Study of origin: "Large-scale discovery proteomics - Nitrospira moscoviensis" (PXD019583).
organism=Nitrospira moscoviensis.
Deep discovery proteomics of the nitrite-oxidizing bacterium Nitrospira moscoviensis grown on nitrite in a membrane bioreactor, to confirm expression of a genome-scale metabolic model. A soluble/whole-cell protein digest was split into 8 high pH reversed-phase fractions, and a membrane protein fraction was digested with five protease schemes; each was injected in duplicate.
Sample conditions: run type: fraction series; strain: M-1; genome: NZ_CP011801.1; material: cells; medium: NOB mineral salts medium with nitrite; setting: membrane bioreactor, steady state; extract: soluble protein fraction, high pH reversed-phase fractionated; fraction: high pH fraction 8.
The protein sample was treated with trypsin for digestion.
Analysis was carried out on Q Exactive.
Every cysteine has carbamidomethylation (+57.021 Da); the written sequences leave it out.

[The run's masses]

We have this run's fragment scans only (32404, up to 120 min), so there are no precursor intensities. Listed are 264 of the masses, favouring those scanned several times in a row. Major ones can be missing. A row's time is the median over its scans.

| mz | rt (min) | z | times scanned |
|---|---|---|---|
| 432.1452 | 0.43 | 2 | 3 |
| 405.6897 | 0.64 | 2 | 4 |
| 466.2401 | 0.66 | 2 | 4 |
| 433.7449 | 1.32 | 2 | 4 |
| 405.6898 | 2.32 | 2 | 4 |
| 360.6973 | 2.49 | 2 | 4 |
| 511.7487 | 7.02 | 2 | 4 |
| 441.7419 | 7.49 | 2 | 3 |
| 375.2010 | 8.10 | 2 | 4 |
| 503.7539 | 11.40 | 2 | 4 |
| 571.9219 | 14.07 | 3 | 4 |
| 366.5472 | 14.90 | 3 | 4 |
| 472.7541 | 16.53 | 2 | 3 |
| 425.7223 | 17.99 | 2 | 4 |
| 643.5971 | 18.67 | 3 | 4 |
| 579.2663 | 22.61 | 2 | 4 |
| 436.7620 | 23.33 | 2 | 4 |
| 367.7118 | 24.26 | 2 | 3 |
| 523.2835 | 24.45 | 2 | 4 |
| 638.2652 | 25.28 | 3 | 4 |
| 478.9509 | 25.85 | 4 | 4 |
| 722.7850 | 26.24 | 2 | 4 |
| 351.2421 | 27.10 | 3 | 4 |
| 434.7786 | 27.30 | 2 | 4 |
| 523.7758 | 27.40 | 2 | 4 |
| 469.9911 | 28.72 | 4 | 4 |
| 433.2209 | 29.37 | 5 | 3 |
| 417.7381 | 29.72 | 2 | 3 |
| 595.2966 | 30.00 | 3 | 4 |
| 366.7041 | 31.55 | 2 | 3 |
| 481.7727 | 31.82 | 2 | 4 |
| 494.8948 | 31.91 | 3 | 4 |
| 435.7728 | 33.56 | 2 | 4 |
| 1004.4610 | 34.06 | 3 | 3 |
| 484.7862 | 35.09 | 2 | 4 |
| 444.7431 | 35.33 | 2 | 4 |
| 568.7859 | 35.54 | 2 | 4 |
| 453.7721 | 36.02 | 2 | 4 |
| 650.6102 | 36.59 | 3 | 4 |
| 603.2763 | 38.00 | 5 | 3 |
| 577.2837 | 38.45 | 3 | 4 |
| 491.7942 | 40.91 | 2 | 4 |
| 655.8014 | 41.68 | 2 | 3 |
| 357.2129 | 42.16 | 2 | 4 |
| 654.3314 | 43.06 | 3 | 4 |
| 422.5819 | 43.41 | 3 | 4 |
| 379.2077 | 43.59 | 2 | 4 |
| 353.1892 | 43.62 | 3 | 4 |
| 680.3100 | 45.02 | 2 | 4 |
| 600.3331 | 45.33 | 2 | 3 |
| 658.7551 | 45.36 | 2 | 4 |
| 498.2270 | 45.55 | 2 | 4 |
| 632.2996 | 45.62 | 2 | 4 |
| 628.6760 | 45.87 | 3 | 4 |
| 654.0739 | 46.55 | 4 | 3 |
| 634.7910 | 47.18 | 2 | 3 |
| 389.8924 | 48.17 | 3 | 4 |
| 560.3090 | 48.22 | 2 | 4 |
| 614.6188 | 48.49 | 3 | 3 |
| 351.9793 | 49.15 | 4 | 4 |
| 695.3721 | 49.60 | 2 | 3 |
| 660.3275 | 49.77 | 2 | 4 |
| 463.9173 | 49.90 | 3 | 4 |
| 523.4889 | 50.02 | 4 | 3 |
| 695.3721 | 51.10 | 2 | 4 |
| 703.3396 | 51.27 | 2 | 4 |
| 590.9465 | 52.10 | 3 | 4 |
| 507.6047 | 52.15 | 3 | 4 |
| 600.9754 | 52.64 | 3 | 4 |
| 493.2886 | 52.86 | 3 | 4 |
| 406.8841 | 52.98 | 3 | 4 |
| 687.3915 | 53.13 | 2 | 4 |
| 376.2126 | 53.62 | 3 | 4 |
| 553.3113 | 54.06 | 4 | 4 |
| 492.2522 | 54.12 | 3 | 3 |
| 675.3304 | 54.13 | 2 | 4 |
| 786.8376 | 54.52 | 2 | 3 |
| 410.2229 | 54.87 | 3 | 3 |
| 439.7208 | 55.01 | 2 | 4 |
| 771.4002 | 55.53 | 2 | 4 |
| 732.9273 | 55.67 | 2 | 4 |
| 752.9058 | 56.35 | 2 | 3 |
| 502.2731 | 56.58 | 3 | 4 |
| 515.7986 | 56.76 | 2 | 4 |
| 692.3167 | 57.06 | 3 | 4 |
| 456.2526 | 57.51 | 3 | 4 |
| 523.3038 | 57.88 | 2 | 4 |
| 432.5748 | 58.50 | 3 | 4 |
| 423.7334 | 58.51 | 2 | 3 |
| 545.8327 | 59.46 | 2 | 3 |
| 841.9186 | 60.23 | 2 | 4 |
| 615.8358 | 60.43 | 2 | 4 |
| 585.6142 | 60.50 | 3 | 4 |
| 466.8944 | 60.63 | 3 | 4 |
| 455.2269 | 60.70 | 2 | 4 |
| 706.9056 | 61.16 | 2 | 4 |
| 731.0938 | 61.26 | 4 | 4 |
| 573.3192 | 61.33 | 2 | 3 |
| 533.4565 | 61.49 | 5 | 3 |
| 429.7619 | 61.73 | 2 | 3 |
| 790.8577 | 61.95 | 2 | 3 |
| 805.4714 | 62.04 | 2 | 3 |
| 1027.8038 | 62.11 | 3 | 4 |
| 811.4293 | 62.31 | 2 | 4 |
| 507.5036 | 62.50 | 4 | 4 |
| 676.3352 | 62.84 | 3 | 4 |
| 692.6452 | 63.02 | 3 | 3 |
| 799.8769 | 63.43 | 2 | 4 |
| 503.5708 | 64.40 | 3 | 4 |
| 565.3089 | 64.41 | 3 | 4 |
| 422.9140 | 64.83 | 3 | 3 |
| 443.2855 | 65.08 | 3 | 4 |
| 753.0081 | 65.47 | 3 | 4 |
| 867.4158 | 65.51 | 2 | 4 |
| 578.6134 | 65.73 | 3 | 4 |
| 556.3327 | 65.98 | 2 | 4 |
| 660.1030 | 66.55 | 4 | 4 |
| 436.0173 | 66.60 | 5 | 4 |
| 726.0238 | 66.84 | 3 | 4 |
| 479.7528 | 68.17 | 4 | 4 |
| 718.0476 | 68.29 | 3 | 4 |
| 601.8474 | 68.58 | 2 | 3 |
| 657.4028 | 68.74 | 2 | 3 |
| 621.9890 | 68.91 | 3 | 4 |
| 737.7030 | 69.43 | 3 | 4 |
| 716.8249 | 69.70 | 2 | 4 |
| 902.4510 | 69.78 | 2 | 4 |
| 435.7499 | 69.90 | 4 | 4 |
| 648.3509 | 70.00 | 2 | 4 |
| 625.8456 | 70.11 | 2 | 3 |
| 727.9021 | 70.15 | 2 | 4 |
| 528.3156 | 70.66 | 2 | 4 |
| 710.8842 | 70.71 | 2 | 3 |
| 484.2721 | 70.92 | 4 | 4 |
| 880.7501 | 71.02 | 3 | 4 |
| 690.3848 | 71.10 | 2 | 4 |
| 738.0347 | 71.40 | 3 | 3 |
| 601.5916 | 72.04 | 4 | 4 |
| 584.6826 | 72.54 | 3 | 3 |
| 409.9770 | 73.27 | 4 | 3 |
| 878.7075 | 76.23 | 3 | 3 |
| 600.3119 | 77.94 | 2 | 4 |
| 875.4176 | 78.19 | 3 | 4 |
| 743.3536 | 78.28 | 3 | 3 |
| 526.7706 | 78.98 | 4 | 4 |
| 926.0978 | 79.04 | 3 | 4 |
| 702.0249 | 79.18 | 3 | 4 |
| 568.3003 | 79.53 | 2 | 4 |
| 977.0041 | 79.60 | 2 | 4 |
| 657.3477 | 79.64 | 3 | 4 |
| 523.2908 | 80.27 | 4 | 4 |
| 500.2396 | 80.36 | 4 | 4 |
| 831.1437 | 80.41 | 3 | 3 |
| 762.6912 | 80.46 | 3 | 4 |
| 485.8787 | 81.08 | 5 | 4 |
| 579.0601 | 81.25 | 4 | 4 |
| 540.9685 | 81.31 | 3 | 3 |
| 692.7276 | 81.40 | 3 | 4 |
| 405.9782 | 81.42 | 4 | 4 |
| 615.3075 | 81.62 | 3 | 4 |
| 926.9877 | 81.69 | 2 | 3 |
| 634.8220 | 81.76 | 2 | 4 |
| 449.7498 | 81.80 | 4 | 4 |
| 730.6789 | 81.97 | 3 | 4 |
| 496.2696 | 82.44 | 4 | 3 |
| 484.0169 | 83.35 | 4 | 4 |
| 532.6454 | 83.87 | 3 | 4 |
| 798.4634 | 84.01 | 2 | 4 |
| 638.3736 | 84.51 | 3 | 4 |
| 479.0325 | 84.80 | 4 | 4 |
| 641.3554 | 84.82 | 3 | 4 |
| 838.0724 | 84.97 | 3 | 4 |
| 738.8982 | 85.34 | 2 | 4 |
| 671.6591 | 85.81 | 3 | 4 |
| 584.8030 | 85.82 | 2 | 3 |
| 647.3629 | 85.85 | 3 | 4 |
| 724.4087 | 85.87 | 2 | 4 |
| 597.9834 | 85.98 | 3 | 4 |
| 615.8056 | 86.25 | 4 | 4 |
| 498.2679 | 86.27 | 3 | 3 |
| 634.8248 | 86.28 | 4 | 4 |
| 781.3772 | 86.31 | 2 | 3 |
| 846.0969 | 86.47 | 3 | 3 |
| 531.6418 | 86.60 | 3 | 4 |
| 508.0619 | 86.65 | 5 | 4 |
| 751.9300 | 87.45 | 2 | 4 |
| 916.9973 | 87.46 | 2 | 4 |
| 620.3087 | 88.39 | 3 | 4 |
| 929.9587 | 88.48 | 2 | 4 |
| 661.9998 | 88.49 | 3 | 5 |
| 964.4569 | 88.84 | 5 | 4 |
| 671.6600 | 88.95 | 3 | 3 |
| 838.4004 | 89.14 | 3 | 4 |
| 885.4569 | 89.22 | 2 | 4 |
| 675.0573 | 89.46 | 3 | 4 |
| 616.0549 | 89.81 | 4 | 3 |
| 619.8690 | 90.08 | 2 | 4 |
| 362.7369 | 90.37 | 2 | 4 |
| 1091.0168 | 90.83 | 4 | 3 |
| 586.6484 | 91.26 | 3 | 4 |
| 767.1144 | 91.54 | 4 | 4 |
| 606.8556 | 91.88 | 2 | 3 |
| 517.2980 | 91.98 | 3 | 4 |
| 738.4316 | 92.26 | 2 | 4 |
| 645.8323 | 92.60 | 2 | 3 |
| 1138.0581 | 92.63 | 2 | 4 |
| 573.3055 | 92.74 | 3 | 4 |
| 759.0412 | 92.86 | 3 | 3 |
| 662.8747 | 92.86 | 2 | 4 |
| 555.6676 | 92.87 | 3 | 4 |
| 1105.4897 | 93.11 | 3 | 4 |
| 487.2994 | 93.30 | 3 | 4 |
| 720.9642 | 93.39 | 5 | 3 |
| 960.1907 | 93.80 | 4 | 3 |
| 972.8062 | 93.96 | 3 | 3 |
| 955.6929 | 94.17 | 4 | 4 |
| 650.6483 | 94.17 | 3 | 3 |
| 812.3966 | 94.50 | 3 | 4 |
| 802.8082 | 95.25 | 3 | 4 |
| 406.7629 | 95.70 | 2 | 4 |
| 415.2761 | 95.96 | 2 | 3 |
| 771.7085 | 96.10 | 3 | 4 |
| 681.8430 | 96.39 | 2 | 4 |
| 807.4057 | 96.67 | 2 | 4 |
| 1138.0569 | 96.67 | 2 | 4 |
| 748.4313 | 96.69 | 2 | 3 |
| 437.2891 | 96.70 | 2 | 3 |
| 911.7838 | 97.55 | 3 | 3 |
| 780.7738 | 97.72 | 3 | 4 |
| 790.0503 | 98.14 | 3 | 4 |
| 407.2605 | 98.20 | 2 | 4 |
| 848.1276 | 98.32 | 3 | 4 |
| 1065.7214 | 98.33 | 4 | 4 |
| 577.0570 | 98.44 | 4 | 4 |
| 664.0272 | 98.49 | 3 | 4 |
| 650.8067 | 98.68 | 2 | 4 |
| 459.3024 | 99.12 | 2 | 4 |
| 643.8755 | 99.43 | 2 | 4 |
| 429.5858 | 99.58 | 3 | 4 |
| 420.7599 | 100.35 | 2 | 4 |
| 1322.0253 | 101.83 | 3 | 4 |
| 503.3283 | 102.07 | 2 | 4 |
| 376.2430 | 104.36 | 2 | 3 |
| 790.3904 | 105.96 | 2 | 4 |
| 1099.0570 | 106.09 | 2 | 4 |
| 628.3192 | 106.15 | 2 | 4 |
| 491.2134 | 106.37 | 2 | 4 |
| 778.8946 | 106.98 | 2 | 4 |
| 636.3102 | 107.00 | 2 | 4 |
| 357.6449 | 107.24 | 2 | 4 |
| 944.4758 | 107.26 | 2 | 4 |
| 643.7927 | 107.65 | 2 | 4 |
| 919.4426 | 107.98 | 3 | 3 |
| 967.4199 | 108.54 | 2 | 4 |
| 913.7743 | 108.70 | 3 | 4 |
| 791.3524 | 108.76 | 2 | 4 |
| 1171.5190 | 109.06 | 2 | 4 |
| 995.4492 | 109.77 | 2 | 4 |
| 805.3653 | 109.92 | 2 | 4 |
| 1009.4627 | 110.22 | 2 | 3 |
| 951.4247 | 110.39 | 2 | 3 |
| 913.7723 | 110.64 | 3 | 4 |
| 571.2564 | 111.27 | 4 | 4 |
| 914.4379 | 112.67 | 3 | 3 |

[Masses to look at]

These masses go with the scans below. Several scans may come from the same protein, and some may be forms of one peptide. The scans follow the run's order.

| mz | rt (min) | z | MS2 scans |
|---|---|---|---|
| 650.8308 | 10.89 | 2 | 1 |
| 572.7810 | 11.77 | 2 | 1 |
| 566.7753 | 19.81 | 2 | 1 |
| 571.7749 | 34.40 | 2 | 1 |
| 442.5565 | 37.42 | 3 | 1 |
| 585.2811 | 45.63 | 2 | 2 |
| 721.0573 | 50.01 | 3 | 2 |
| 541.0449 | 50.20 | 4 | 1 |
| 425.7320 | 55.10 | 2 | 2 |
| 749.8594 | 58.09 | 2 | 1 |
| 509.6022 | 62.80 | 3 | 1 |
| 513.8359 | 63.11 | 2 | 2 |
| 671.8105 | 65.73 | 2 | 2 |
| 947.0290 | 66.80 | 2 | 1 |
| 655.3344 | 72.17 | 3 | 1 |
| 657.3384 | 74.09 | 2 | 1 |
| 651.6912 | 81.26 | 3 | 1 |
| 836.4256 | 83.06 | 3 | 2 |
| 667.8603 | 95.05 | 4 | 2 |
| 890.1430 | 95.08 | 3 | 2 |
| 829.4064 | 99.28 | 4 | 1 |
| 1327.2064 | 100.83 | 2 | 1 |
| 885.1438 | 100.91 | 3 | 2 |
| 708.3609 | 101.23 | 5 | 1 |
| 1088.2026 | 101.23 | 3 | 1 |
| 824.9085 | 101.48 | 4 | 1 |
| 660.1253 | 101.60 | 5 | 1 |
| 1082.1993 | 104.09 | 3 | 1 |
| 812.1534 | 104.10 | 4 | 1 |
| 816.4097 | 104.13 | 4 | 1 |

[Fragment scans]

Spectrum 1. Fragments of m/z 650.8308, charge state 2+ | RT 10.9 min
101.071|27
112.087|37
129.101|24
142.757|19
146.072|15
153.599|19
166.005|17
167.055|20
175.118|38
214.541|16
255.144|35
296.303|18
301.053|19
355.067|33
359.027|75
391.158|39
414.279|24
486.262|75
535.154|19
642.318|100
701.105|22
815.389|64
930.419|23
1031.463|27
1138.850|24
Best candidate: RITDSEQQAPR 90%
Protein: Putative dCTP deaminase (NITMOv2_3786, A0A0K2GHR9)
What each peak is: y1 at 175.118; y7 at 815.389; y8 at 930.419; y9 at 1031.463; b4 at 486.262; y2-NH3 at 255.144; precursor-NH3^2 at 642.318; immonium Q at 101.071; immonium R-NH3 at 112.087

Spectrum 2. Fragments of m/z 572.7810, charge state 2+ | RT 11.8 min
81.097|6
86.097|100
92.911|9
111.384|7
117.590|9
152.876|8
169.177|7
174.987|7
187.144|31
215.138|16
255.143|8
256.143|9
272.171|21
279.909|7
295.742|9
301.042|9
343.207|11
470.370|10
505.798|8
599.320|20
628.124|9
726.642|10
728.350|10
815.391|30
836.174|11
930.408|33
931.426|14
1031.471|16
Best candidate: ITDSEQQAPR 99%
Protein: Putative dCTP deaminase (NITMOv2_3786, A0A0K2GHR9)
What each peak is: y2 at 272.171; y3 at 343.207; y5 at 599.320; y7 at 815.391; y9 at 1031.471; b2 at 215.138; y2-NH3 at 255.143; a2 at 187.144; immonium L/I at 86.097

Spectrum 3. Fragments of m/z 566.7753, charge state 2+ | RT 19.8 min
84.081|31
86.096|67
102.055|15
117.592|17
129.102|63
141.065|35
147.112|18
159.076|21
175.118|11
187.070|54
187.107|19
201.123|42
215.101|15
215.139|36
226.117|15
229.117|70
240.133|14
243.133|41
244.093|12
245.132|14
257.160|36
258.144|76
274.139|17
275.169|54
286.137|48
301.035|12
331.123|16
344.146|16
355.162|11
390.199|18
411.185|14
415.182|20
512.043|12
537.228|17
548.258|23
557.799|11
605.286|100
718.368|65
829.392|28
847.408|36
Best candidate: ADVELGGTDQK 99%
Protein: Tyrosine--tRNA ligase (tyrS, A0A0K2GCB0)
What each peak is: y1 at 147.112; y2 at 275.169; y3 at 390.199; y5 at 548.258; y6 at 605.286; y7 at 718.368; y8 at 847.408; b2 at 187.070; b3 at 286.137; b4 at 415.182; y1-H2O at 129.102; y2-H2O at 257.160; y8-H2O at 829.392; a2 at 159.076; a3 at 258.144; internal DV-CO at 187.107; internal VE-CO at 201.123; internal DV at 215.101; internal EL-CO at 215.139; internal VE at 229.117; internal EL at 243.133; internal DQ at 244.093; internal GGTD at 331.123; internal DVE at 344.146; immonium K-NH3 at 84.081; immonium L/I at 86.096; immonium E at 102.055

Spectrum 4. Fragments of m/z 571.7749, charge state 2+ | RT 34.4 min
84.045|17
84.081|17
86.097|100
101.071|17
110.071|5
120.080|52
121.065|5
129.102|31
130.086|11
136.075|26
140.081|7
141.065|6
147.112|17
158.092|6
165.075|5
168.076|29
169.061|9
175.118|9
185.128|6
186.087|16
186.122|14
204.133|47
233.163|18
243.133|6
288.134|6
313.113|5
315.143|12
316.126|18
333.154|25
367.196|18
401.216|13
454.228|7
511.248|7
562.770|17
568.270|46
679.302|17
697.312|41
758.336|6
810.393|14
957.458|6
Best candidate: QGFIEGGSYGK 99%
Protein: Putative dCTP deaminase (NITMOv2_3786, A0A0K2GHR9)
What each peak is: y1 at 147.112; y2 at 204.133; y3 at 367.196; y4 at 454.228; y5 at 511.248; y6 at 568.270; y7 at 697.312; y8 at 810.393; y9 at 957.458; b2 at 186.087; b3 at 333.154; y1-H2O at 129.102; y1-NH3 at 130.086; y2-H2O at 186.122; y7-H2O at 679.302; b2-H2O at 168.076; b2-NH3 at 169.061; b3-H2O at 315.143; b3-NH3 at 316.126; a1 at 101.071; a2 at 158.092; precursor-H2O^2 at 562.770; internal IE at 243.133; immonium E-H2O at 84.045; immonium K-NH3 at 84.081; immonium L/I at 86.097; immonium F at 120.080; immonium Y at 136.075

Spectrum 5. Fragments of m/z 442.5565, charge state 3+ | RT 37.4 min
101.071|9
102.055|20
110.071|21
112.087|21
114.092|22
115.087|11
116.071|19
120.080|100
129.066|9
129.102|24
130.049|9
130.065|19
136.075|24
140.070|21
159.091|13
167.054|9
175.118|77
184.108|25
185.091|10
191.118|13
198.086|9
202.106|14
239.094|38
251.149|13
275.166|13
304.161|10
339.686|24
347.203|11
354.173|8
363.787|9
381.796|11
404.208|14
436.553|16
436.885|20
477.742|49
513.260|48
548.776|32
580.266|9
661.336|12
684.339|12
Best candidate: QTAAFEEFARR 99%
Protein: Putative dCTP deaminase (NITMOv2_3786, A0A0K2GHR9)
What each peak is: y1 at 175.118; y4^2 at 275.166; y5^2 at 339.686; y6^2 at 404.208; y7^2 at 477.742; y8^2 at 513.260; y9^2 at 548.776; y5-NH3 at 661.336; b4-H2O at 354.173; a1 at 101.071; precursor-H2O^3 at 436.553; precursor-NH3^3 at 436.885; immonium E at 102.055; immonium R-NH3 at 112.087; immonium F at 120.080

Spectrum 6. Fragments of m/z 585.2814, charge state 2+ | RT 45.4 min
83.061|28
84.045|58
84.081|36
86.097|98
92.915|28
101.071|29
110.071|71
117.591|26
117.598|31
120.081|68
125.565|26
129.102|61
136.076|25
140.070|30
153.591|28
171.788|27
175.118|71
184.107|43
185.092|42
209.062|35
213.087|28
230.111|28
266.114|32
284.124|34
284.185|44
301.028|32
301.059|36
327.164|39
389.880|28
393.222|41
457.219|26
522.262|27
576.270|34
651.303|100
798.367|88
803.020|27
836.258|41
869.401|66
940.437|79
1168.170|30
Best candidate: QTAAFEEFAR 99%
Protein: Putative dCTP deaminase (NITMOv2_3786, A0A0K2GHR9)
What each peak is: y1 at 175.118; y3 at 393.222; y4 at 522.262; y5 at 651.303; y6 at 798.367; y7 at 869.401; y8 at 940.437; b2 at 230.111; b2-NH3 at 213.087; b3-NH3 at 284.124; a1 at 101.071; precursor-H2O^2 at 576.270; immonium E-H2O at 84.045; immonium F at 120.081

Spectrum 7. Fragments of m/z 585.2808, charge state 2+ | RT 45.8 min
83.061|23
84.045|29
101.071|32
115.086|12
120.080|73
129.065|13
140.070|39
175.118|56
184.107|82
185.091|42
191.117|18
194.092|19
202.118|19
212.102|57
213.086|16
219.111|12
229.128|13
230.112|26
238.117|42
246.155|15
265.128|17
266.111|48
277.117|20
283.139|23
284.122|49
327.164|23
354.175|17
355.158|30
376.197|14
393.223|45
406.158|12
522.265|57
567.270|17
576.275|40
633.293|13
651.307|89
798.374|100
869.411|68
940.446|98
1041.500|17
Same precursor as scan 6 and at about the same time. Recurring here: that scan's b2, y1, y3, y4, y5, y6, y7 and y8.
Best candidate: QTAAFEEFAR 99%
Protein: Putative dCTP deaminase (NITMOv2_3786, A0A0K2GHR9)
What each peak is: y1 at 175.118; y2 at 246.155; y3 at 393.223; y4 at 522.265; y5 at 651.307; y6 at 798.374; y7 at 869.411; y8 at 940.446; y9 at 1041.500; b2 at 230.112; y2-NH3 at 229.128; y3-NH3 at 376.197; y5-H2O at 633.293; b2-H2O at 212.102; b2-NH3 at 213.086; b3-H2O at 283.139; b3-NH3 at 284.122; b4-H2O at 354.175; b4-NH3 at 355.158; a1 at 101.071; a2 at 202.118; precursor-H2O^2 at 576.275; internal AF-CO at 191.117; internal AF at 219.111; internal FE at 277.117; internal FEE at 406.158; immonium E-H2O at 84.045; immonium F at 120.080

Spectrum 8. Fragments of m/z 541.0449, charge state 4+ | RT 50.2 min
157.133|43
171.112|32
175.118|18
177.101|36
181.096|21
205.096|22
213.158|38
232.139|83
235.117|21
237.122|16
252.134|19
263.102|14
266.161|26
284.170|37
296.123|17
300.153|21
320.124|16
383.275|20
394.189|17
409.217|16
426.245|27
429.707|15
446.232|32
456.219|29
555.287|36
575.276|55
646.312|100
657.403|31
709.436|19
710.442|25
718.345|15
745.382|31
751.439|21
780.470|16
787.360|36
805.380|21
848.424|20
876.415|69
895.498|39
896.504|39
Best candidate: AGFDPTAPHLHLGHTVLIHK 60%
Protein: Tyrosine--tRNA ligase (tyrS, A0A0K2GCB0), if the peptide is right
What each peak is: y2 at 284.170; y6 at 710.442; y13^2 at 751.439; y2-H2O at 266.161; b9-H2O at 876.415

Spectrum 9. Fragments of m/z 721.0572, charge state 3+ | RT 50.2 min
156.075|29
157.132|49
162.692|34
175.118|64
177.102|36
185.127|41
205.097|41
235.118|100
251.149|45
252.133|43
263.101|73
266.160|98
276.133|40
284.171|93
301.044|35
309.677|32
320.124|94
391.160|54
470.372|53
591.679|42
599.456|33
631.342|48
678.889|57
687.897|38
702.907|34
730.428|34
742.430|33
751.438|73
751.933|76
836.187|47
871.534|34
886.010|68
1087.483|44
Best candidate: AGFDPTAPHLHLGHTVLIHK 90%
Protein: Tyrosine--tRNA ligase (tyrS, A0A0K2GCB0)
What each peak is: y2 at 284.171; y12^2 at 702.907; y13^2 at 751.438; y16^2 at 886.010; b3 at 276.133; b4 at 391.160; y2-H2O at 266.160; y13-H2O^2 at 742.430; internal GFD at 320.124; y13^2 M+1 at 751.933

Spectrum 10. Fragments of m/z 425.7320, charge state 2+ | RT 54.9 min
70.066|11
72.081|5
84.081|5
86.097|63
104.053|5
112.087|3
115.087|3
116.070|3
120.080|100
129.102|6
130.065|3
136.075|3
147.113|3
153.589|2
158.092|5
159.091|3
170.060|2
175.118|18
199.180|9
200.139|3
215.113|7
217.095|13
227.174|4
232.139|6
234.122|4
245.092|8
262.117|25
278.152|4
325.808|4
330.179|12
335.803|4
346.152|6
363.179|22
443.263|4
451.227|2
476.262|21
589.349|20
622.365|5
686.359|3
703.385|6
Best candidate: FNLLMGR 99%
Protein: Tyrosine--tRNA ligase (tyrS, A0A0K2GCB0)
What each peak is: y1 at 175.118; y2 at 232.139; y3 at 363.179; y4 at 476.262; y5 at 589.349; y6 at 703.385; b2 at 262.117; y1-NH3 at 158.092; y2-NH3 at 215.113; y3-NH3 at 346.152; y6-NH3 at 686.359; b2-NH3 at 245.092; a2 at 234.122; internal LL-CO at 199.180; internal LL at 227.174; immonium L/I at 86.097; immonium M at 104.053; immonium R-NH3 at 112.087; immonium F at 120.080

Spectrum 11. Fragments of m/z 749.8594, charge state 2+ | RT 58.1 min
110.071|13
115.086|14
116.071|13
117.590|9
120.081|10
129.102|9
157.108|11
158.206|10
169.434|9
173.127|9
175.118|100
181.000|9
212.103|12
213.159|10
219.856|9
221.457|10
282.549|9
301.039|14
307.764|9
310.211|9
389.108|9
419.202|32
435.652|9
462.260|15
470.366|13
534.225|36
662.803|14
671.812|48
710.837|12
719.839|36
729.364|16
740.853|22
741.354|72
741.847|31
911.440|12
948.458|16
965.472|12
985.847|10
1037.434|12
Best candidate: RFDDFLNEMRR 95%
Protein: Putative dCTP deaminase (NITMOv2_3786, A0A0K2GHR9)
What each peak is: y1 at 175.118; y3 at 462.260; y10^2 at 671.812; b3 at 419.202; b4 at 534.225; b10^2 at 662.803; y1-H2O at 157.108; y7-NH3 at 948.458; precursor-H2O^2 at 740.853; precursor-NH3^2 at 741.354; immonium F at 120.081

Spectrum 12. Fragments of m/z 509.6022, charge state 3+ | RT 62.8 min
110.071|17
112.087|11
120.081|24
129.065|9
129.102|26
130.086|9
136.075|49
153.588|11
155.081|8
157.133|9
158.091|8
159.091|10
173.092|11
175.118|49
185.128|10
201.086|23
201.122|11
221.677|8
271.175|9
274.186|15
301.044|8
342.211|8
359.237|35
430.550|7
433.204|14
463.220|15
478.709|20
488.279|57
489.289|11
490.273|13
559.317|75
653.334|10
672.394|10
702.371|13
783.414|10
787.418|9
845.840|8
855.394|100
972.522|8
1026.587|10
Best candidate: GRLYYSDIAEALR 99%
Protein: Putative dCTP deaminase (NITMOv2_3786, A0A0K2GHR9)
What each peak is: y1 at 175.118; y3 at 359.237; y4 at 488.279; y5 at 559.317; y6 at 672.394; y7 at 787.418; b4 at 490.273; b5 at 653.334; b7 at 855.394; y1-NH3 at 158.091; y2-NH3 at 271.175; y3-NH3 at 342.211; internal IA-CO at 157.133; internal AE-CO at 173.092; internal IA at 185.128; internal AE at 201.086; immonium R-NH3 at 112.087; immonium Y at 136.075

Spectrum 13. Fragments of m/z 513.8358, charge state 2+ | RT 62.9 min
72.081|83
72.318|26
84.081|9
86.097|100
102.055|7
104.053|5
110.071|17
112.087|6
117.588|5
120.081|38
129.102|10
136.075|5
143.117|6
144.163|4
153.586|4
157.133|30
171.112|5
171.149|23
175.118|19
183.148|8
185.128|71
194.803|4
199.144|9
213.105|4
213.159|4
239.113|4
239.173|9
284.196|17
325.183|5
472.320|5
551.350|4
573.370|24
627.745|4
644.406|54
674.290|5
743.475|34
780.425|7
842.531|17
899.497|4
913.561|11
Best candidate: IAVVATLLAR 99%
Protein: Phosphoheptose isomerase (gmhA, A0A0K2GJ66)
What each peak is: y1 at 175.118; y4 at 472.320; y5 at 573.370; y6 at 644.406; y7 at 743.475; b2 at 185.128; b3 at 284.196; a2 at 157.133; internal AV-CO at 143.117; internal AV at 171.112; internal VV-CO at 171.149; internal VV at 199.144; immonium V at 72.081; immonium L/I at 86.097; immonium R-NH3 at 112.087

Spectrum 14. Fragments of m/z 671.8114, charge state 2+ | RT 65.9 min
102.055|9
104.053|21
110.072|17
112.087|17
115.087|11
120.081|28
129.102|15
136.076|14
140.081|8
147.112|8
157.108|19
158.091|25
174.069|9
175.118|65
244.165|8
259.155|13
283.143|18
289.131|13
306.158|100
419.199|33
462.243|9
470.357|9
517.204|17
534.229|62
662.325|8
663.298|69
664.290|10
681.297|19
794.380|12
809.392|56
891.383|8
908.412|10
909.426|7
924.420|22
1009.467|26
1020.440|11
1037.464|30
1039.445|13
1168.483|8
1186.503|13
Against scan 11, the neutral mass is about 156.10 Da lighter. Shared peaks include scan 11's b3, b4 and y1. Moved by the same mass: scan 11's y3 to 306.158 (y2 here).
Best candidate: RFDDFLNEMR 99%
Protein: Putative dCTP deaminase (NITMOv2_3786, A0A0K2GHR9)
What each peak is: y1 at 175.118; y2 at 306.158; y5 at 662.325; y6 at 809.392; y7 at 924.420; y8 at 1039.445; y9 at 1186.503; b3 at 419.199; b4 at 534.229; b5 at 681.297; b6 at 794.380; b8 at 1037.464; y1-H2O at 157.108; y1-NH3 at 158.091; y2-NH3 at 289.131; b4-NH3 at 517.204; b8-NH3 at 1020.440; a8 at 1009.467; precursor-NH3^2 at 663.298; immonium E at 102.055; immonium M at 104.053; immonium R-NH3 at 112.087; immonium F at 120.081

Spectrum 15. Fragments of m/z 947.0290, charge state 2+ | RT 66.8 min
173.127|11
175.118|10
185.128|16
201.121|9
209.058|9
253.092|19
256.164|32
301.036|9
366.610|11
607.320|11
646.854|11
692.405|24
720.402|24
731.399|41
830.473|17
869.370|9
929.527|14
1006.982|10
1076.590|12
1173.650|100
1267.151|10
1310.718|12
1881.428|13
Best candidate: LAALVDHPFVVPSTVTAR 99%
Protein: Phosphoheptose isomerase (gmhA, A0A0K2GJ66)
What each peak is: y1 at 175.118; y7 at 731.399; y8 at 830.473; y9 at 929.527; y10 at 1076.590; y11 at 1173.650; y12 at 1310.718; b2 at 185.128; b3 at 256.164; b7 at 720.402; y12-H2O^2 at 646.854; a7 at 692.405; internal TV-CO at 173.127; internal TV at 201.121; internal DH at 253.092

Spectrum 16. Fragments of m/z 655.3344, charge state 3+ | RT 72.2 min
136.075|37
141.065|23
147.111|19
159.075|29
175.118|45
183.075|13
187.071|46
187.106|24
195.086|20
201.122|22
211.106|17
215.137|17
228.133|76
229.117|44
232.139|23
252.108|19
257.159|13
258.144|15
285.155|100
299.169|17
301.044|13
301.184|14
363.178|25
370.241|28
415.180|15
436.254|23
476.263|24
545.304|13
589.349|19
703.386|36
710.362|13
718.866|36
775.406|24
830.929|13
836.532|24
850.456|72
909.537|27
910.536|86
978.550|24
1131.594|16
Compared with scan 3, this peptide measures about 831.45 Da heavier. The peaks in common include scan 3's b2 and b4. Shifted by that mass: that scan's y1 to 978.550 (y8 here).
Best candidate: ADVELGGTDQKFNLLMGR 99%
Protein: Tyrosine--tRNA ligase (tyrS, A0A0K2GCB0)
What each peak is: y1 at 175.118; y2 at 232.139; y3 at 363.178; y4 at 476.263; y5 at 589.349; y6 at 703.386; y7 at 850.456; y8 at 978.550; y13^2 at 718.866; y14^2 at 775.406; b2 at 187.071; b4 at 415.180; y15-H2O^2 at 830.929; a2 at 159.075; a3 at 258.144; internal VE-CO at 201.122; internal VE-H2O at 211.106; internal NL at 228.133; internal VE at 229.117; internal QK at 257.159

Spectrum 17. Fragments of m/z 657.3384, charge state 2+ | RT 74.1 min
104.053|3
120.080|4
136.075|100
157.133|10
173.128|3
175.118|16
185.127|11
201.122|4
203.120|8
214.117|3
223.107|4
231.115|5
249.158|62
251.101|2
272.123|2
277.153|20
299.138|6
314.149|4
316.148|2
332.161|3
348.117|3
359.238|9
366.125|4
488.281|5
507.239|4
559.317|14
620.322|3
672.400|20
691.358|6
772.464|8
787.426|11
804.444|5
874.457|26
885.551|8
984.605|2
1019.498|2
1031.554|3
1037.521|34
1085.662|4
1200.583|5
Compared with scan 12, this peptide measures about 213.12 Da lighter. The peaks in common include that scan's y1, y3, y4, y5, y6 and y7. Moved by the same mass: that scan's b4 to 277.153 (b2 here).
Best candidate: LYYSDIAEALR 99%
Protein: Putative dCTP deaminase (NITMOv2_3786, A0A0K2GHR9)
What each peak is: y1 at 175.118; y3 at 359.238; y4 at 488.281; y5 at 559.317; y6 at 672.400; y7 at 787.426; y8 at 874.457; y9 at 1037.521; y10 at 1200.583; b2 at 277.153; a2 at 249.158; internal IA-CO at 157.133; internal IA at 185.127; internal YS-CO at 223.107; internal YS at 251.101; internal AEA at 272.123; internal SDI at 316.148; internal YSD-H2O at 348.117; internal YSD at 366.125; immonium Y at 136.075

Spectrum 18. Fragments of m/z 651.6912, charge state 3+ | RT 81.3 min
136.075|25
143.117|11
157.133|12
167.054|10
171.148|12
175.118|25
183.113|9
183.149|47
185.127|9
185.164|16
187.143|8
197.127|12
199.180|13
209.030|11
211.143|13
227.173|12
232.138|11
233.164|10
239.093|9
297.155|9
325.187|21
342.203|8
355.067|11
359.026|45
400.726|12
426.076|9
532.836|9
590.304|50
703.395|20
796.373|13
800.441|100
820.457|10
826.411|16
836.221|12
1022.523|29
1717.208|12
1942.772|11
Best candidate: LLMTHETLTIPINMIGR 90%
Protein: Putative dCTP deaminase (NITMOv2_3786, A0A0K2GHR9)
What each peak is: y1 at 175.118; y2 at 232.138; y5 at 590.304; y6 at 703.395; y7 at 800.441; y7^2 at 400.726; b2 at 227.173; b7 at 826.411; b9-H2O at 1022.523; a2 at 199.180; internal IP-CO at 183.149; internal IP at 211.143; internal PIN at 325.187

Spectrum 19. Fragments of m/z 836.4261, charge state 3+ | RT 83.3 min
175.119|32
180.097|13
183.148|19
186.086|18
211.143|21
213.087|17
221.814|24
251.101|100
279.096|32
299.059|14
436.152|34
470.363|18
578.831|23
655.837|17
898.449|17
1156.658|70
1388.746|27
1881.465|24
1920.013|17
Best candidate: DYGQESQVVITMPLLEGTDGVKK 60%
Protein: Tyrosine--tRNA ligase (tyrS, A0A0K2GCB0), if the peptide is right
What each peak is: y11 at 1156.658; y11^2 at 578.831; y13 at 1388.746; b2 at 279.096; a2 at 251.101; internal PL-CO at 183.148; internal GQ at 186.086; internal PL at 211.143

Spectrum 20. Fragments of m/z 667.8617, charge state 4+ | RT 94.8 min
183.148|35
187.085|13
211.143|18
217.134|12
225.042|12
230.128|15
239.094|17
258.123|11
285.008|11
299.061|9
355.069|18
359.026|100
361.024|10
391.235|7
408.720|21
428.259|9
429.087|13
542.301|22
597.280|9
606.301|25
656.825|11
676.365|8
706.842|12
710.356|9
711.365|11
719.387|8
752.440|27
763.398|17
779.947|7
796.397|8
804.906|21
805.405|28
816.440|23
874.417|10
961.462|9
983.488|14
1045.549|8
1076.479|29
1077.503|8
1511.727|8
Best candidate: IPPYGTALLMTHETLTIPINM[Oxidation]IGR 60%
Protein: Putative dCTP deaminase (NITMOv2_3786, A0A0K2GHR9), if the peptide is right
What each peak is: y5 at 606.301; y6 at 719.387; y7 at 816.440; y7^2 at 408.720; b2 at 211.143; b14^2 at 763.398; y4-CH4SO at 428.259; y5-CH4SO at 542.301; y7-CH4SO at 752.440; a2 at 183.148

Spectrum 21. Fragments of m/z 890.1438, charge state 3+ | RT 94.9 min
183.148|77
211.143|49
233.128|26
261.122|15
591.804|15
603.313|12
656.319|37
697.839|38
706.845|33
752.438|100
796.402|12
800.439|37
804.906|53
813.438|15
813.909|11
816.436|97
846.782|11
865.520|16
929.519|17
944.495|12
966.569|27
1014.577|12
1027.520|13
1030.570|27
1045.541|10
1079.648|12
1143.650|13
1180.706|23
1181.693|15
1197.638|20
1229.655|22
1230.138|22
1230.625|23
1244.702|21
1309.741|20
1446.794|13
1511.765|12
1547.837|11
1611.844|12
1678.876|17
Best candidate: IPPYGTALLMTHETLTIPINM[Oxidation]IGR 90%
Protein: Putative dCTP deaminase (NITMOv2_3786, A0A0K2GHR9)
What each peak is: y7 at 816.436; y8 at 929.519; y9 at 1030.570; y10 at 1143.650; y11 at 1244.702; y14 at 1611.844; b2 at 211.143; y7-CH4SO at 752.438; y8-CH4SO at 865.520; y9-CH4SO at 966.569; y10-CH4SO at 1079.648; y11-CH4SO at 1180.706; y12-CH4SO at 1309.741; y13-CH4SO at 1446.794; y14-CH4SO at 1547.837; y15-CH4SO at 1678.876; a2 at 183.148; internal PYGTAL at 603.313

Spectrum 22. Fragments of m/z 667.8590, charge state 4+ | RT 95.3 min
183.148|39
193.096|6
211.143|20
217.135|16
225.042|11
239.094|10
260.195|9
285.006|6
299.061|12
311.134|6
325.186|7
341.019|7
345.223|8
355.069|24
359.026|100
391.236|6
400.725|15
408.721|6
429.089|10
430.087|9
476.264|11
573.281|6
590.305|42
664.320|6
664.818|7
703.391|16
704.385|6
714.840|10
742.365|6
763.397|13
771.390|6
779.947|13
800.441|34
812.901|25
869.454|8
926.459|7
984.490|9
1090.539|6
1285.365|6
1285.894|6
Compared with scan 18, this peptide measures about 715.36 Da heavier. Recurring here: scan 18's y5, y6, y7 and y7^2.
Best candidate: IPPYGTALLM[Oxidation]THETLTIPINMIGR 90%
Protein: Putative dCTP deaminase (NITMOv2_3786, A0A0K2GHR9)
What each peak is: y3 at 345.223; y4 at 476.264; y5 at 590.305; y6 at 703.391; y7 at 800.441; y7^2 at 400.725; b2 at 211.143; b14^2 at 771.390; y5-NH3 at 573.281; b16-H2O^2 at 869.454; a2 at 183.148; internal PIN at 325.186

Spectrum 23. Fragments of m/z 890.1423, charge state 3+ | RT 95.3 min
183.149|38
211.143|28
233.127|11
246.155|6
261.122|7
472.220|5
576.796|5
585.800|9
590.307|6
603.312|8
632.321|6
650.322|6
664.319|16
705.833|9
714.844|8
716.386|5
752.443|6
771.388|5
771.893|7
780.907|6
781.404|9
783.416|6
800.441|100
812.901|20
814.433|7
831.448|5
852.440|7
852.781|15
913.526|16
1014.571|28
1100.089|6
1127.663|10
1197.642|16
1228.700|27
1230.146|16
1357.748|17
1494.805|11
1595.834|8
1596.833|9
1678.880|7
The same neutral mass as scan 22, in a different charge state and at about the same time. Recurring here: scan 22's b2, b14^2, y5 and y7.
Best candidate: IPPYGTALLM[Oxidation]THETLTIPINMIGR 90%
Protein: Putative dCTP deaminase (NITMOv2_3786, A0A0K2GHR9)
What each peak is: y5 at 590.307; y7 at 800.441; y8 at 913.526; y9 at 1014.571; y10 at 1127.663; y11 at 1228.700; y12 at 1357.748; y13 at 1494.805; y14 at 1595.834; b2 at 211.143; b14^2 at 771.388; y7-NH3 at 783.416; y15-CH4SO at 1678.880; a2 at 183.149; internal PY-CO at 233.127; internal PY at 261.122; internal PYGTAL at 603.312; b14^2 M+1 at 771.893; y14 M+1 at 1596.833

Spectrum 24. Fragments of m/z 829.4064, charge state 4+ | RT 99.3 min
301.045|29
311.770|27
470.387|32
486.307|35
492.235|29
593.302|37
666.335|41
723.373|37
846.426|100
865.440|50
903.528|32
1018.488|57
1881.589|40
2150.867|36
Best candidate: HFQDLGHHVIFLIGDFTGM[Oxidation]IGDPTGVSETR selected as M+2 60%
Protein: Tyrosine--tRNA ligase (tyrS, A0A0K2GCB0), if the peptide is right
What each peak is: y4 at 492.235; y8 at 846.426; y10 at 1018.488; b11^2 at 666.335; b15^2 at 865.440

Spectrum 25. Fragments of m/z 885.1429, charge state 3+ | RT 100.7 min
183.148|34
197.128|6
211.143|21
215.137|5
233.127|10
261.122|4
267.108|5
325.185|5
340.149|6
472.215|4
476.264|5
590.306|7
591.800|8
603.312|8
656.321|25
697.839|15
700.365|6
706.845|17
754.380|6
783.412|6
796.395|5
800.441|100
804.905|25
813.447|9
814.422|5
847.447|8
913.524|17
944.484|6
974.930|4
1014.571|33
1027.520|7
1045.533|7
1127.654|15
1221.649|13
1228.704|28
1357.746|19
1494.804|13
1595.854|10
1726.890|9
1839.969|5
Best candidate: IPPYGTALLMTHETLTIPINMIGR selected as M+1 99%
Protein: Putative dCTP deaminase (NITMOv2_3786, A0A0K2GHR9)
What each peak is: y4 at 476.264; y5 at 590.306; y7 at 800.441; y8 at 913.524; y9 at 1014.571; y10 at 1127.654; y11 at 1228.704; y12 at 1357.746; y13 at 1494.804; y14 at 1595.854; y15 at 1726.890; y16 at 1839.969; y22^2 at 1221.649; b2 at 211.143; b7 at 700.365; b8 at 813.447; y7-NH3 at 783.412; b14-H2O^2 at 754.380; a2 at 183.148; internal TL-H2O at 197.128; internal TL at 215.137; internal PY-CO at 233.127; internal PY at 261.122; internal HE at 267.108; internal PIN at 325.185; internal PYGTAL at 603.312

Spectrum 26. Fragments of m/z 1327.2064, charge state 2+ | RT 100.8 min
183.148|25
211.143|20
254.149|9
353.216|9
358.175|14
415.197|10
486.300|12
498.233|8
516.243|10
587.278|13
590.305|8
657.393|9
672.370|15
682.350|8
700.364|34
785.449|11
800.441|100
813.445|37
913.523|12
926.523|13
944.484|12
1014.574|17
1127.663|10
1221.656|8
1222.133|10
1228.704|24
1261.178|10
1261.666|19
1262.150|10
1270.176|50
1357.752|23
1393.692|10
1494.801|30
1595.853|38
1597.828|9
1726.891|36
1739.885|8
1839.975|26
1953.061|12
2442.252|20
Best candidate: IPPYGTALLMTHETLTIPINMIGR selected as M+1 99%
Protein: Putative dCTP deaminase (NITMOv2_3786, A0A0K2GHR9)
What each peak is: y5 at 590.305; y7 at 800.441; y8 at 913.523; y9 at 1014.574; y10 at 1127.663; y11 at 1228.704; y12 at 1357.752; y13 at 1494.801; y14 at 1595.853; y15 at 1726.891; y16 at 1839.975; y17 at 1953.061; y22 at 2442.252; y22^2 at 1221.656; y23^2 at 1270.176; b2 at 211.143; b7 at 700.364; b8 at 813.445; b9 at 926.523; b16 at 1739.885; y23-H2O^2 at 1261.178; y23-NH3^2 at 1261.666; b7-H2O at 682.350; a2 at 183.148; a7 at 672.370; a8 at 785.449; internal PPY at 358.175; internal PPYG at 415.197; internal PPYGT at 516.243; internal PPYGTA at 587.278

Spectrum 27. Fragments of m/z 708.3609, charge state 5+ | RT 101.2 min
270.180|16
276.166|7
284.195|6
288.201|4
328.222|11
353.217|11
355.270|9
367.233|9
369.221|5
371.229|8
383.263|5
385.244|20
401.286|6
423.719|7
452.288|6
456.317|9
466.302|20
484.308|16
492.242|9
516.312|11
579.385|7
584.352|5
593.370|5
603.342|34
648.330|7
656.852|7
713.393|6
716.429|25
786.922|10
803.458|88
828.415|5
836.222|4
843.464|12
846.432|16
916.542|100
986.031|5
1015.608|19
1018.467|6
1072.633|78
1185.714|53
Best candidate: LKHFQDLGHHVIFLIGDFTGMIGDPTGVSETR 90%
Protein: Tyrosine--tRNA ligase (tyrS, A0A0K2GCB0)
What each peak is: y2 at 276.166; y4 at 492.242; y6 at 648.330; y8 at 846.432; y8^2 at 423.719; y10 at 1018.467; b11^2 at 656.852; b12^2 at 713.393; b13^2 at 786.922; b14^2 at 843.464; b17^2 at 986.031; y8-H2O at 828.415

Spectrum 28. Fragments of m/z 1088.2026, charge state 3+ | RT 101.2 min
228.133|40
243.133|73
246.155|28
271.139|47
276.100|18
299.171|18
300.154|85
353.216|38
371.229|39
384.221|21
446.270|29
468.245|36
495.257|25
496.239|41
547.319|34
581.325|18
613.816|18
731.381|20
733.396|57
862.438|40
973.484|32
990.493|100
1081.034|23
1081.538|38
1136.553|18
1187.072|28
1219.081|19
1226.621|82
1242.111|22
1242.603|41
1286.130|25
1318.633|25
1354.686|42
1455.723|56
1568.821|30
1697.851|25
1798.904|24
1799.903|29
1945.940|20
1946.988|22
Best candidate: LEGVNLAQM[Oxidation]QSQFTELTQHVQEWTSLAR selected as M+2 70%; alternatively LEGVNLAQM[Oxidation]Q[Deamidated]SQFTELTQHVQEWTSLAR selected as M+1 20%; alternatively LEGVNLAQM[Oxidation]QSQ[Deamidated]FTELTQHVQEWTSLAR selected as M+1 5%
Protein: Putative dCTP deaminase (NITMOv2_3786, A0A0K2GHR9)
What each peak is for the leading candidate: y2 at 246.155; y4 at 446.270; y5 at 547.319; y6 at 733.396; y7 at 862.438; y8 at 990.493; y10 at 1226.621; y10^2 at 613.816; y11 at 1354.686; y12 at 1455.723; y13 at 1568.821; y14 at 1697.851; y15 at 1798.904; y16^2 at 973.484; y18^2 at 1081.034; b2 at 243.133; b3 at 300.154; y19-NH3^2 at 1136.553; b5-H2O at 495.257; b5-NH3 at 496.239; precursor-H2O^3 at 1081.538; internal NL at 228.133; internal GVN at 271.139; internal QM[Oxidation] at 276.100; internal NLA at 299.171; internal GVNL at 384.221; y15 M+1 at 1799.903

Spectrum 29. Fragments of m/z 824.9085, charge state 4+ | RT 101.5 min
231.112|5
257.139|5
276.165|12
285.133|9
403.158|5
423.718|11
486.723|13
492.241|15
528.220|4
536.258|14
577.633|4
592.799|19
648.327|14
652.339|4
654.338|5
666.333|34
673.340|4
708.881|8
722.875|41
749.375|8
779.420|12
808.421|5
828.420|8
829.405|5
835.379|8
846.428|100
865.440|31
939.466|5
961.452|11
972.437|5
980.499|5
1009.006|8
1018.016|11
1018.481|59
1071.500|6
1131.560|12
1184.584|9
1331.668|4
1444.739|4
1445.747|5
Relative to scan 27, the neutral mass is about 241.16 Da lighter. Recurring here: scan 27's y2, y4, y6, y8, y8^2 and y10. Moved by the same mass, divided by the ion's charge: that scan's b11^2 to 536.258 (b9^2 here), b12^2 to 592.799 (b10^2 here), b13^2 to 666.333 (b11^2 here), b14^2 to 722.875 (b12^2 here), b17^2 to 865.440 (b15^2 here).
Best candidate: HFQDLGHHVIFLIGDFTGMIGDPTGVSETR 99%
Protein: Tyrosine--tRNA ligase (tyrS, A0A0K2GCB0)
What each peak is: y2 at 276.165; y4 at 492.241; y6 at 648.327; y7 at 749.375; y8 at 846.428; y8^2 at 423.718; y9 at 961.452; y10 at 1018.481; y11 at 1131.560; b2 at 285.133; b4 at 528.220; b7 at 835.379; b8 at 972.437; b8^2 at 486.723; b9 at 1071.500; b9^2 at 536.258; b10 at 1184.584; b10^2 at 592.799; b11 at 1331.668; b11^2 at 666.333; b12 at 1444.739; b12^2 at 722.875; b13^2 at 779.420; b15^2 at 865.440; b18^2 at 1018.016; y8-H2O at 828.420; y8-NH3 at 829.405; b17-H2O^2 at 980.499; b18-H2O^2 at 1009.006; a2 at 257.139; b12 M+1 at 1445.747

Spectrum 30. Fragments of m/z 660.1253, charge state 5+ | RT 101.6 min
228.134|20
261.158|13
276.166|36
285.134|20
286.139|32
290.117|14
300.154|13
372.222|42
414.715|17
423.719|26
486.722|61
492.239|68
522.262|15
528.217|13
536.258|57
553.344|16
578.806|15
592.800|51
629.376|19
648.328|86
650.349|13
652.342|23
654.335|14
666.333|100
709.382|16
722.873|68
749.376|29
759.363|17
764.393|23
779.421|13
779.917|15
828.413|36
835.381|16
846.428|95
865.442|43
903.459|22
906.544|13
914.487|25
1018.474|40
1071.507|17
The same neutral mass as scan 29, in a different charge state and at about the same time. Recurring here: scan 29's b15^2, y2, y4, y6, y7, y8, y8^2 and y10.
Best candidate: HFQDLGHHVIFLIGDFTGMIGDPTGVSETR 99%
Protein: Tyrosine--tRNA ligase (tyrS, A0A0K2GCB0)
What each peak is: y2 at 276.166; y4 at 492.239; y6 at 648.328; y7 at 749.376; y8 at 846.428; y8^2 at 423.719; y10 at 1018.474; b2 at 285.134; b4 at 528.217; b7 at 835.381; b8^2 at 486.722; b9 at 1071.507; b9^2 at 536.258; b10^2 at 592.800; b11^2 at 666.333; b12^2 at 722.873; b13^2 at 779.421; b15^2 at 865.442; y8-H2O at 828.413; y8-H2O^2 at 414.715; internal IF at 261.158; internal DLG at 286.139; internal TGM at 290.117; b13^2 M+1 at 779.917

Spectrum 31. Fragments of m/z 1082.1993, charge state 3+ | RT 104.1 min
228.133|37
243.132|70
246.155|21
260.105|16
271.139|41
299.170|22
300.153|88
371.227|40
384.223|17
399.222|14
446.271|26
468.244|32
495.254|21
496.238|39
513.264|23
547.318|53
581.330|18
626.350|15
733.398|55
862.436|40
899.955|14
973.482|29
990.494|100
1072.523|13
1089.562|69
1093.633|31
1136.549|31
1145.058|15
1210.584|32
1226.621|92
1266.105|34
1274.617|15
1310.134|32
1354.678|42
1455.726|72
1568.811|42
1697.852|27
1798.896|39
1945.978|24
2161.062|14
Best candidate: LEGVNLAQMQSQFTELTQHVQEWTSLAR 99%
Protein: Putative dCTP deaminase (NITMOv2_3786, A0A0K2GHR9)
What each peak is: y2 at 246.155; y4 at 446.271; y5 at 547.318; y6 at 733.398; y7 at 862.436; y8 at 990.494; y9 at 1089.562; y10 at 1226.621; y11 at 1354.678; y12 at 1455.726; y13 at 1568.811; y14 at 1697.852; y15 at 1798.896; y15^2 at 899.955; y16 at 1945.978; y16^2 at 973.482; y18 at 2161.062; y19^2 at 1145.058; y20^2 at 1210.584; y21^2 at 1274.617; y22^2 at 1310.134; b2 at 243.132; b3 at 300.153; b4 at 399.222; b5 at 513.264; b6 at 626.350; y19-NH3^2 at 1136.549; y21-NH3^2 at 1266.105; b5-H2O at 495.254; b5-NH3 at 496.238; a4 at 371.227; internal NL at 228.133; internal QM at 260.105; internal GVN at 271.139; internal NLA at 299.170; internal GVNL at 384.223

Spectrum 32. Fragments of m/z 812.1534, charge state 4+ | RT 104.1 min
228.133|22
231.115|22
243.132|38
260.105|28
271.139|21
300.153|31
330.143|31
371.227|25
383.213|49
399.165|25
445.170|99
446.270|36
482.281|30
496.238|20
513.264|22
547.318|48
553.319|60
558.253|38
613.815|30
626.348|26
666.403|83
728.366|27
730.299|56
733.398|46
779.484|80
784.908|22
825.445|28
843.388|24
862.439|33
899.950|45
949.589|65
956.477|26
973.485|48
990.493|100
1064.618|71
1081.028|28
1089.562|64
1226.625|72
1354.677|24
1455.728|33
Best candidate: LEGVNLAQMQSQFTELTQHVQEWTSLAR selected as M+1 98%
Protein: Putative dCTP deaminase (NITMOv2_3786, A0A0K2GHR9)
What each peak is: y4 at 446.270; y5 at 547.318; y6 at 733.398; y7 at 862.439; y8 at 990.493; y9 at 1089.562; y10 at 1226.625; y10^2 at 613.815; y11 at 1354.677; y12 at 1455.728; y12^2 at 728.366; y13^2 at 784.908; y15^2 at 899.950; y16^2 at 973.485; y18^2 at 1081.028; b2 at 243.132; b3 at 300.153; b5 at 513.264; b6 at 626.348; b8 at 825.445; b9 at 956.477; b5-NH3 at 496.238; internal NL at 228.133; internal QM at 260.105; internal GVN at 271.139

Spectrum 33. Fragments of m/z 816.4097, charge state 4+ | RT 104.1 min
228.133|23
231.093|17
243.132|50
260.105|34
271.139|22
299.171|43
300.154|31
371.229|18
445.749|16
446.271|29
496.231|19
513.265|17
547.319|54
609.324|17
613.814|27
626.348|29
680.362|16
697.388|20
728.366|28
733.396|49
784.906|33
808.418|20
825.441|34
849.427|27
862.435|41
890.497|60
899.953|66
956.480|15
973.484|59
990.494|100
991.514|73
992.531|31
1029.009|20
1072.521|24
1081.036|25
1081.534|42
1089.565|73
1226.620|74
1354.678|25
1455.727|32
Best candidate: LEGVNLAQM[Oxidation]QSQFTELTQHVQEWTSLAR selected as M+2 90%
Protein: Putative dCTP deaminase (NITMOv2_3786, A0A0K2GHR9)
What each peak is: y4 at 446.271; y5 at 547.319; y6 at 733.396; y7 at 862.435; y8 at 990.494; y9 at 1089.565; y10 at 1226.620; y10^2 at 613.814; y11 at 1354.678; y12 at 1455.727; y12^2 at 728.366; y13^2 at 784.906; y14^2 at 849.427; y15^2 at 899.953; y16^2 at 973.484; y18^2 at 1081.036; b2 at 243.132; b3 at 300.154; b5 at 513.265; b6 at 626.348; b7 at 697.388; b8 at 825.441; y17-NH3^2 at 1029.009; y18-NH3^2 at 1072.521; b6-NH3 at 609.324; b7-NH3 at 680.362; b8-NH3 at 808.418; internal NL at 228.133; internal GVN at 271.139; internal NLA at 299.171; y18^2 M+1 at 1081.534

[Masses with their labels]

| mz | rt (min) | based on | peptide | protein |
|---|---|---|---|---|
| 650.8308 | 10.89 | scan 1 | RITDSEQQAPR | Putative dCTP deaminase (A0A0K2GHR9) |
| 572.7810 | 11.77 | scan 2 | ITDSEQQAPR | Putative dCTP deaminase (A0A0K2GHR9) |
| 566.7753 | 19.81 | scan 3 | ADVELGGTDQK | tyrS |
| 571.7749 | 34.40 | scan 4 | QGFIEGGSYGK | Putative dCTP deaminase (A0A0K2GHR9) |
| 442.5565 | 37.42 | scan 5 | QTAAFEEFARR | Putative dCTP deaminase (A0A0K2GHR9) |
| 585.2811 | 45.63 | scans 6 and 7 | QTAAFEEFAR | Putative dCTP deaminase (A0A0K2GHR9) |
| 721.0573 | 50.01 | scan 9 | AGFDPTAPHLHLGHTVLIHK | tyrS |
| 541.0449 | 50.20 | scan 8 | AGFDPTAPHLHLGHTVLIHK (uncertain) | tyrS, if the peptide is right |
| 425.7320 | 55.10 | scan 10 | FNLLMGR | tyrS |
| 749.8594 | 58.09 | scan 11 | RFDDFLNEMRR | Putative dCTP deaminase (A0A0K2GHR9) |
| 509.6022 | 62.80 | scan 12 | GRLYYSDIAEALR | Putative dCTP deaminase (A0A0K2GHR9) |
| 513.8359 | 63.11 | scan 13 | IAVVATLLAR | gmhA |
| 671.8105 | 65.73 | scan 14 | RFDDFLNEMR | Putative dCTP deaminase (A0A0K2GHR9) |
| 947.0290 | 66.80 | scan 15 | LAALVDHPFVVPSTVTAR | gmhA |
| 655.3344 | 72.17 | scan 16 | ADVELGGTDQKFNLLMGR | tyrS |
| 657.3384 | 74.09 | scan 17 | LYYSDIAEALR | Putative dCTP deaminase (A0A0K2GHR9) |
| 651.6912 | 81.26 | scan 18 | LLMTHETLTIPINMIGR | Putative dCTP deaminase (A0A0K2GHR9) |
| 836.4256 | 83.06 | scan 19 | DYGQESQVVITMPLLEGTDGVKK (uncertain) | tyrS, if the peptide is right |
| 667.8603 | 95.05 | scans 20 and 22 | IPPYGTALLM[Oxidation]THETLTIPINMIGR | Putative dCTP deaminase (A0A0K2GHR9) |
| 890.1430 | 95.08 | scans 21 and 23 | IPPYGTALLM[Oxidation]THETLTIPINMIGR | Putative dCTP deaminase (A0A0K2GHR9) |
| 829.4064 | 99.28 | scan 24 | HFQDLGHHVIFLIGDFTGM[Oxidation]IGDPTGVSETR selected as M+2 (uncertain) | tyrS, if the peptide is right |
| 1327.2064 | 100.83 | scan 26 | IPPYGTALLMTHETLTIPINMIGR selected as M+1 | Putative dCTP deaminase (A0A0K2GHR9) |
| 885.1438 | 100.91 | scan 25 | IPPYGTALLMTHETLTIPINMIGR selected as M+1 | Putative dCTP deaminase (A0A0K2GHR9) |
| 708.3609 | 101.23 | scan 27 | LKHFQDLGHHVIFLIGDFTGMIGDPTGVSETR | tyrS |
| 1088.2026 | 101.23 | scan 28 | LEGVNLAQM[Oxidation]QSQFTELTQHVQEWTSLAR selected as M+2 (uncertain) | Putative dCTP deaminase (A0A0K2GHR9) |
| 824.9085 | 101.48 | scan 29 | HFQDLGHHVIFLIGDFTGMIGDPTGVSETR | tyrS |
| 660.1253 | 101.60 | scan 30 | HFQDLGHHVIFLIGDFTGMIGDPTGVSETR | tyrS |
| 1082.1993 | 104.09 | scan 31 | LEGVNLAQMQSQFTELTQHVQEWTSLAR | Putative dCTP deaminase (A0A0K2GHR9) |
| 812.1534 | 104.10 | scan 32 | LEGVNLAQMQSQFTELTQHVQEWTSLAR selected as M+1 | Putative dCTP deaminase (A0A0K2GHR9) |
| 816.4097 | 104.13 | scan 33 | LEGVNLAQM[Oxidation]QSQFTELTQHVQEWTSLAR selected as M+2 | Putative dCTP deaminase (A0A0K2GHR9) |

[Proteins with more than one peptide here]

- Scans 1, 2, 4, 5, 6, 7, 11, 12, 14, 17, 18, 21, 22, 23, 25, 26, 28, 31, 32 and 33: 12 peptides of Putative dCTP deaminase (NITMOv2_3786, A0A0K2GHR9). These scans cover residues 63-86, 171-230, 252-264 and 280-290 of its 304 residues. Scan 20 may belong here too.
- Scans 3, 9, 10, 16, 27, 29 and 30: 6 peptides of Tyrosine--tRNA ligase (tyrS, A0A0K2GCB0). These scans cover residues 42-93 and 186-203 of its 403 residues. Scans 8, 19 and 24 may belong here too.
- Scans 13 and 15: 2 peptides of Phosphoheptose isomerase (gmhA, A0A0K2GJ66). These scans cover residues 27-36 and 150-167 of its 192 residues.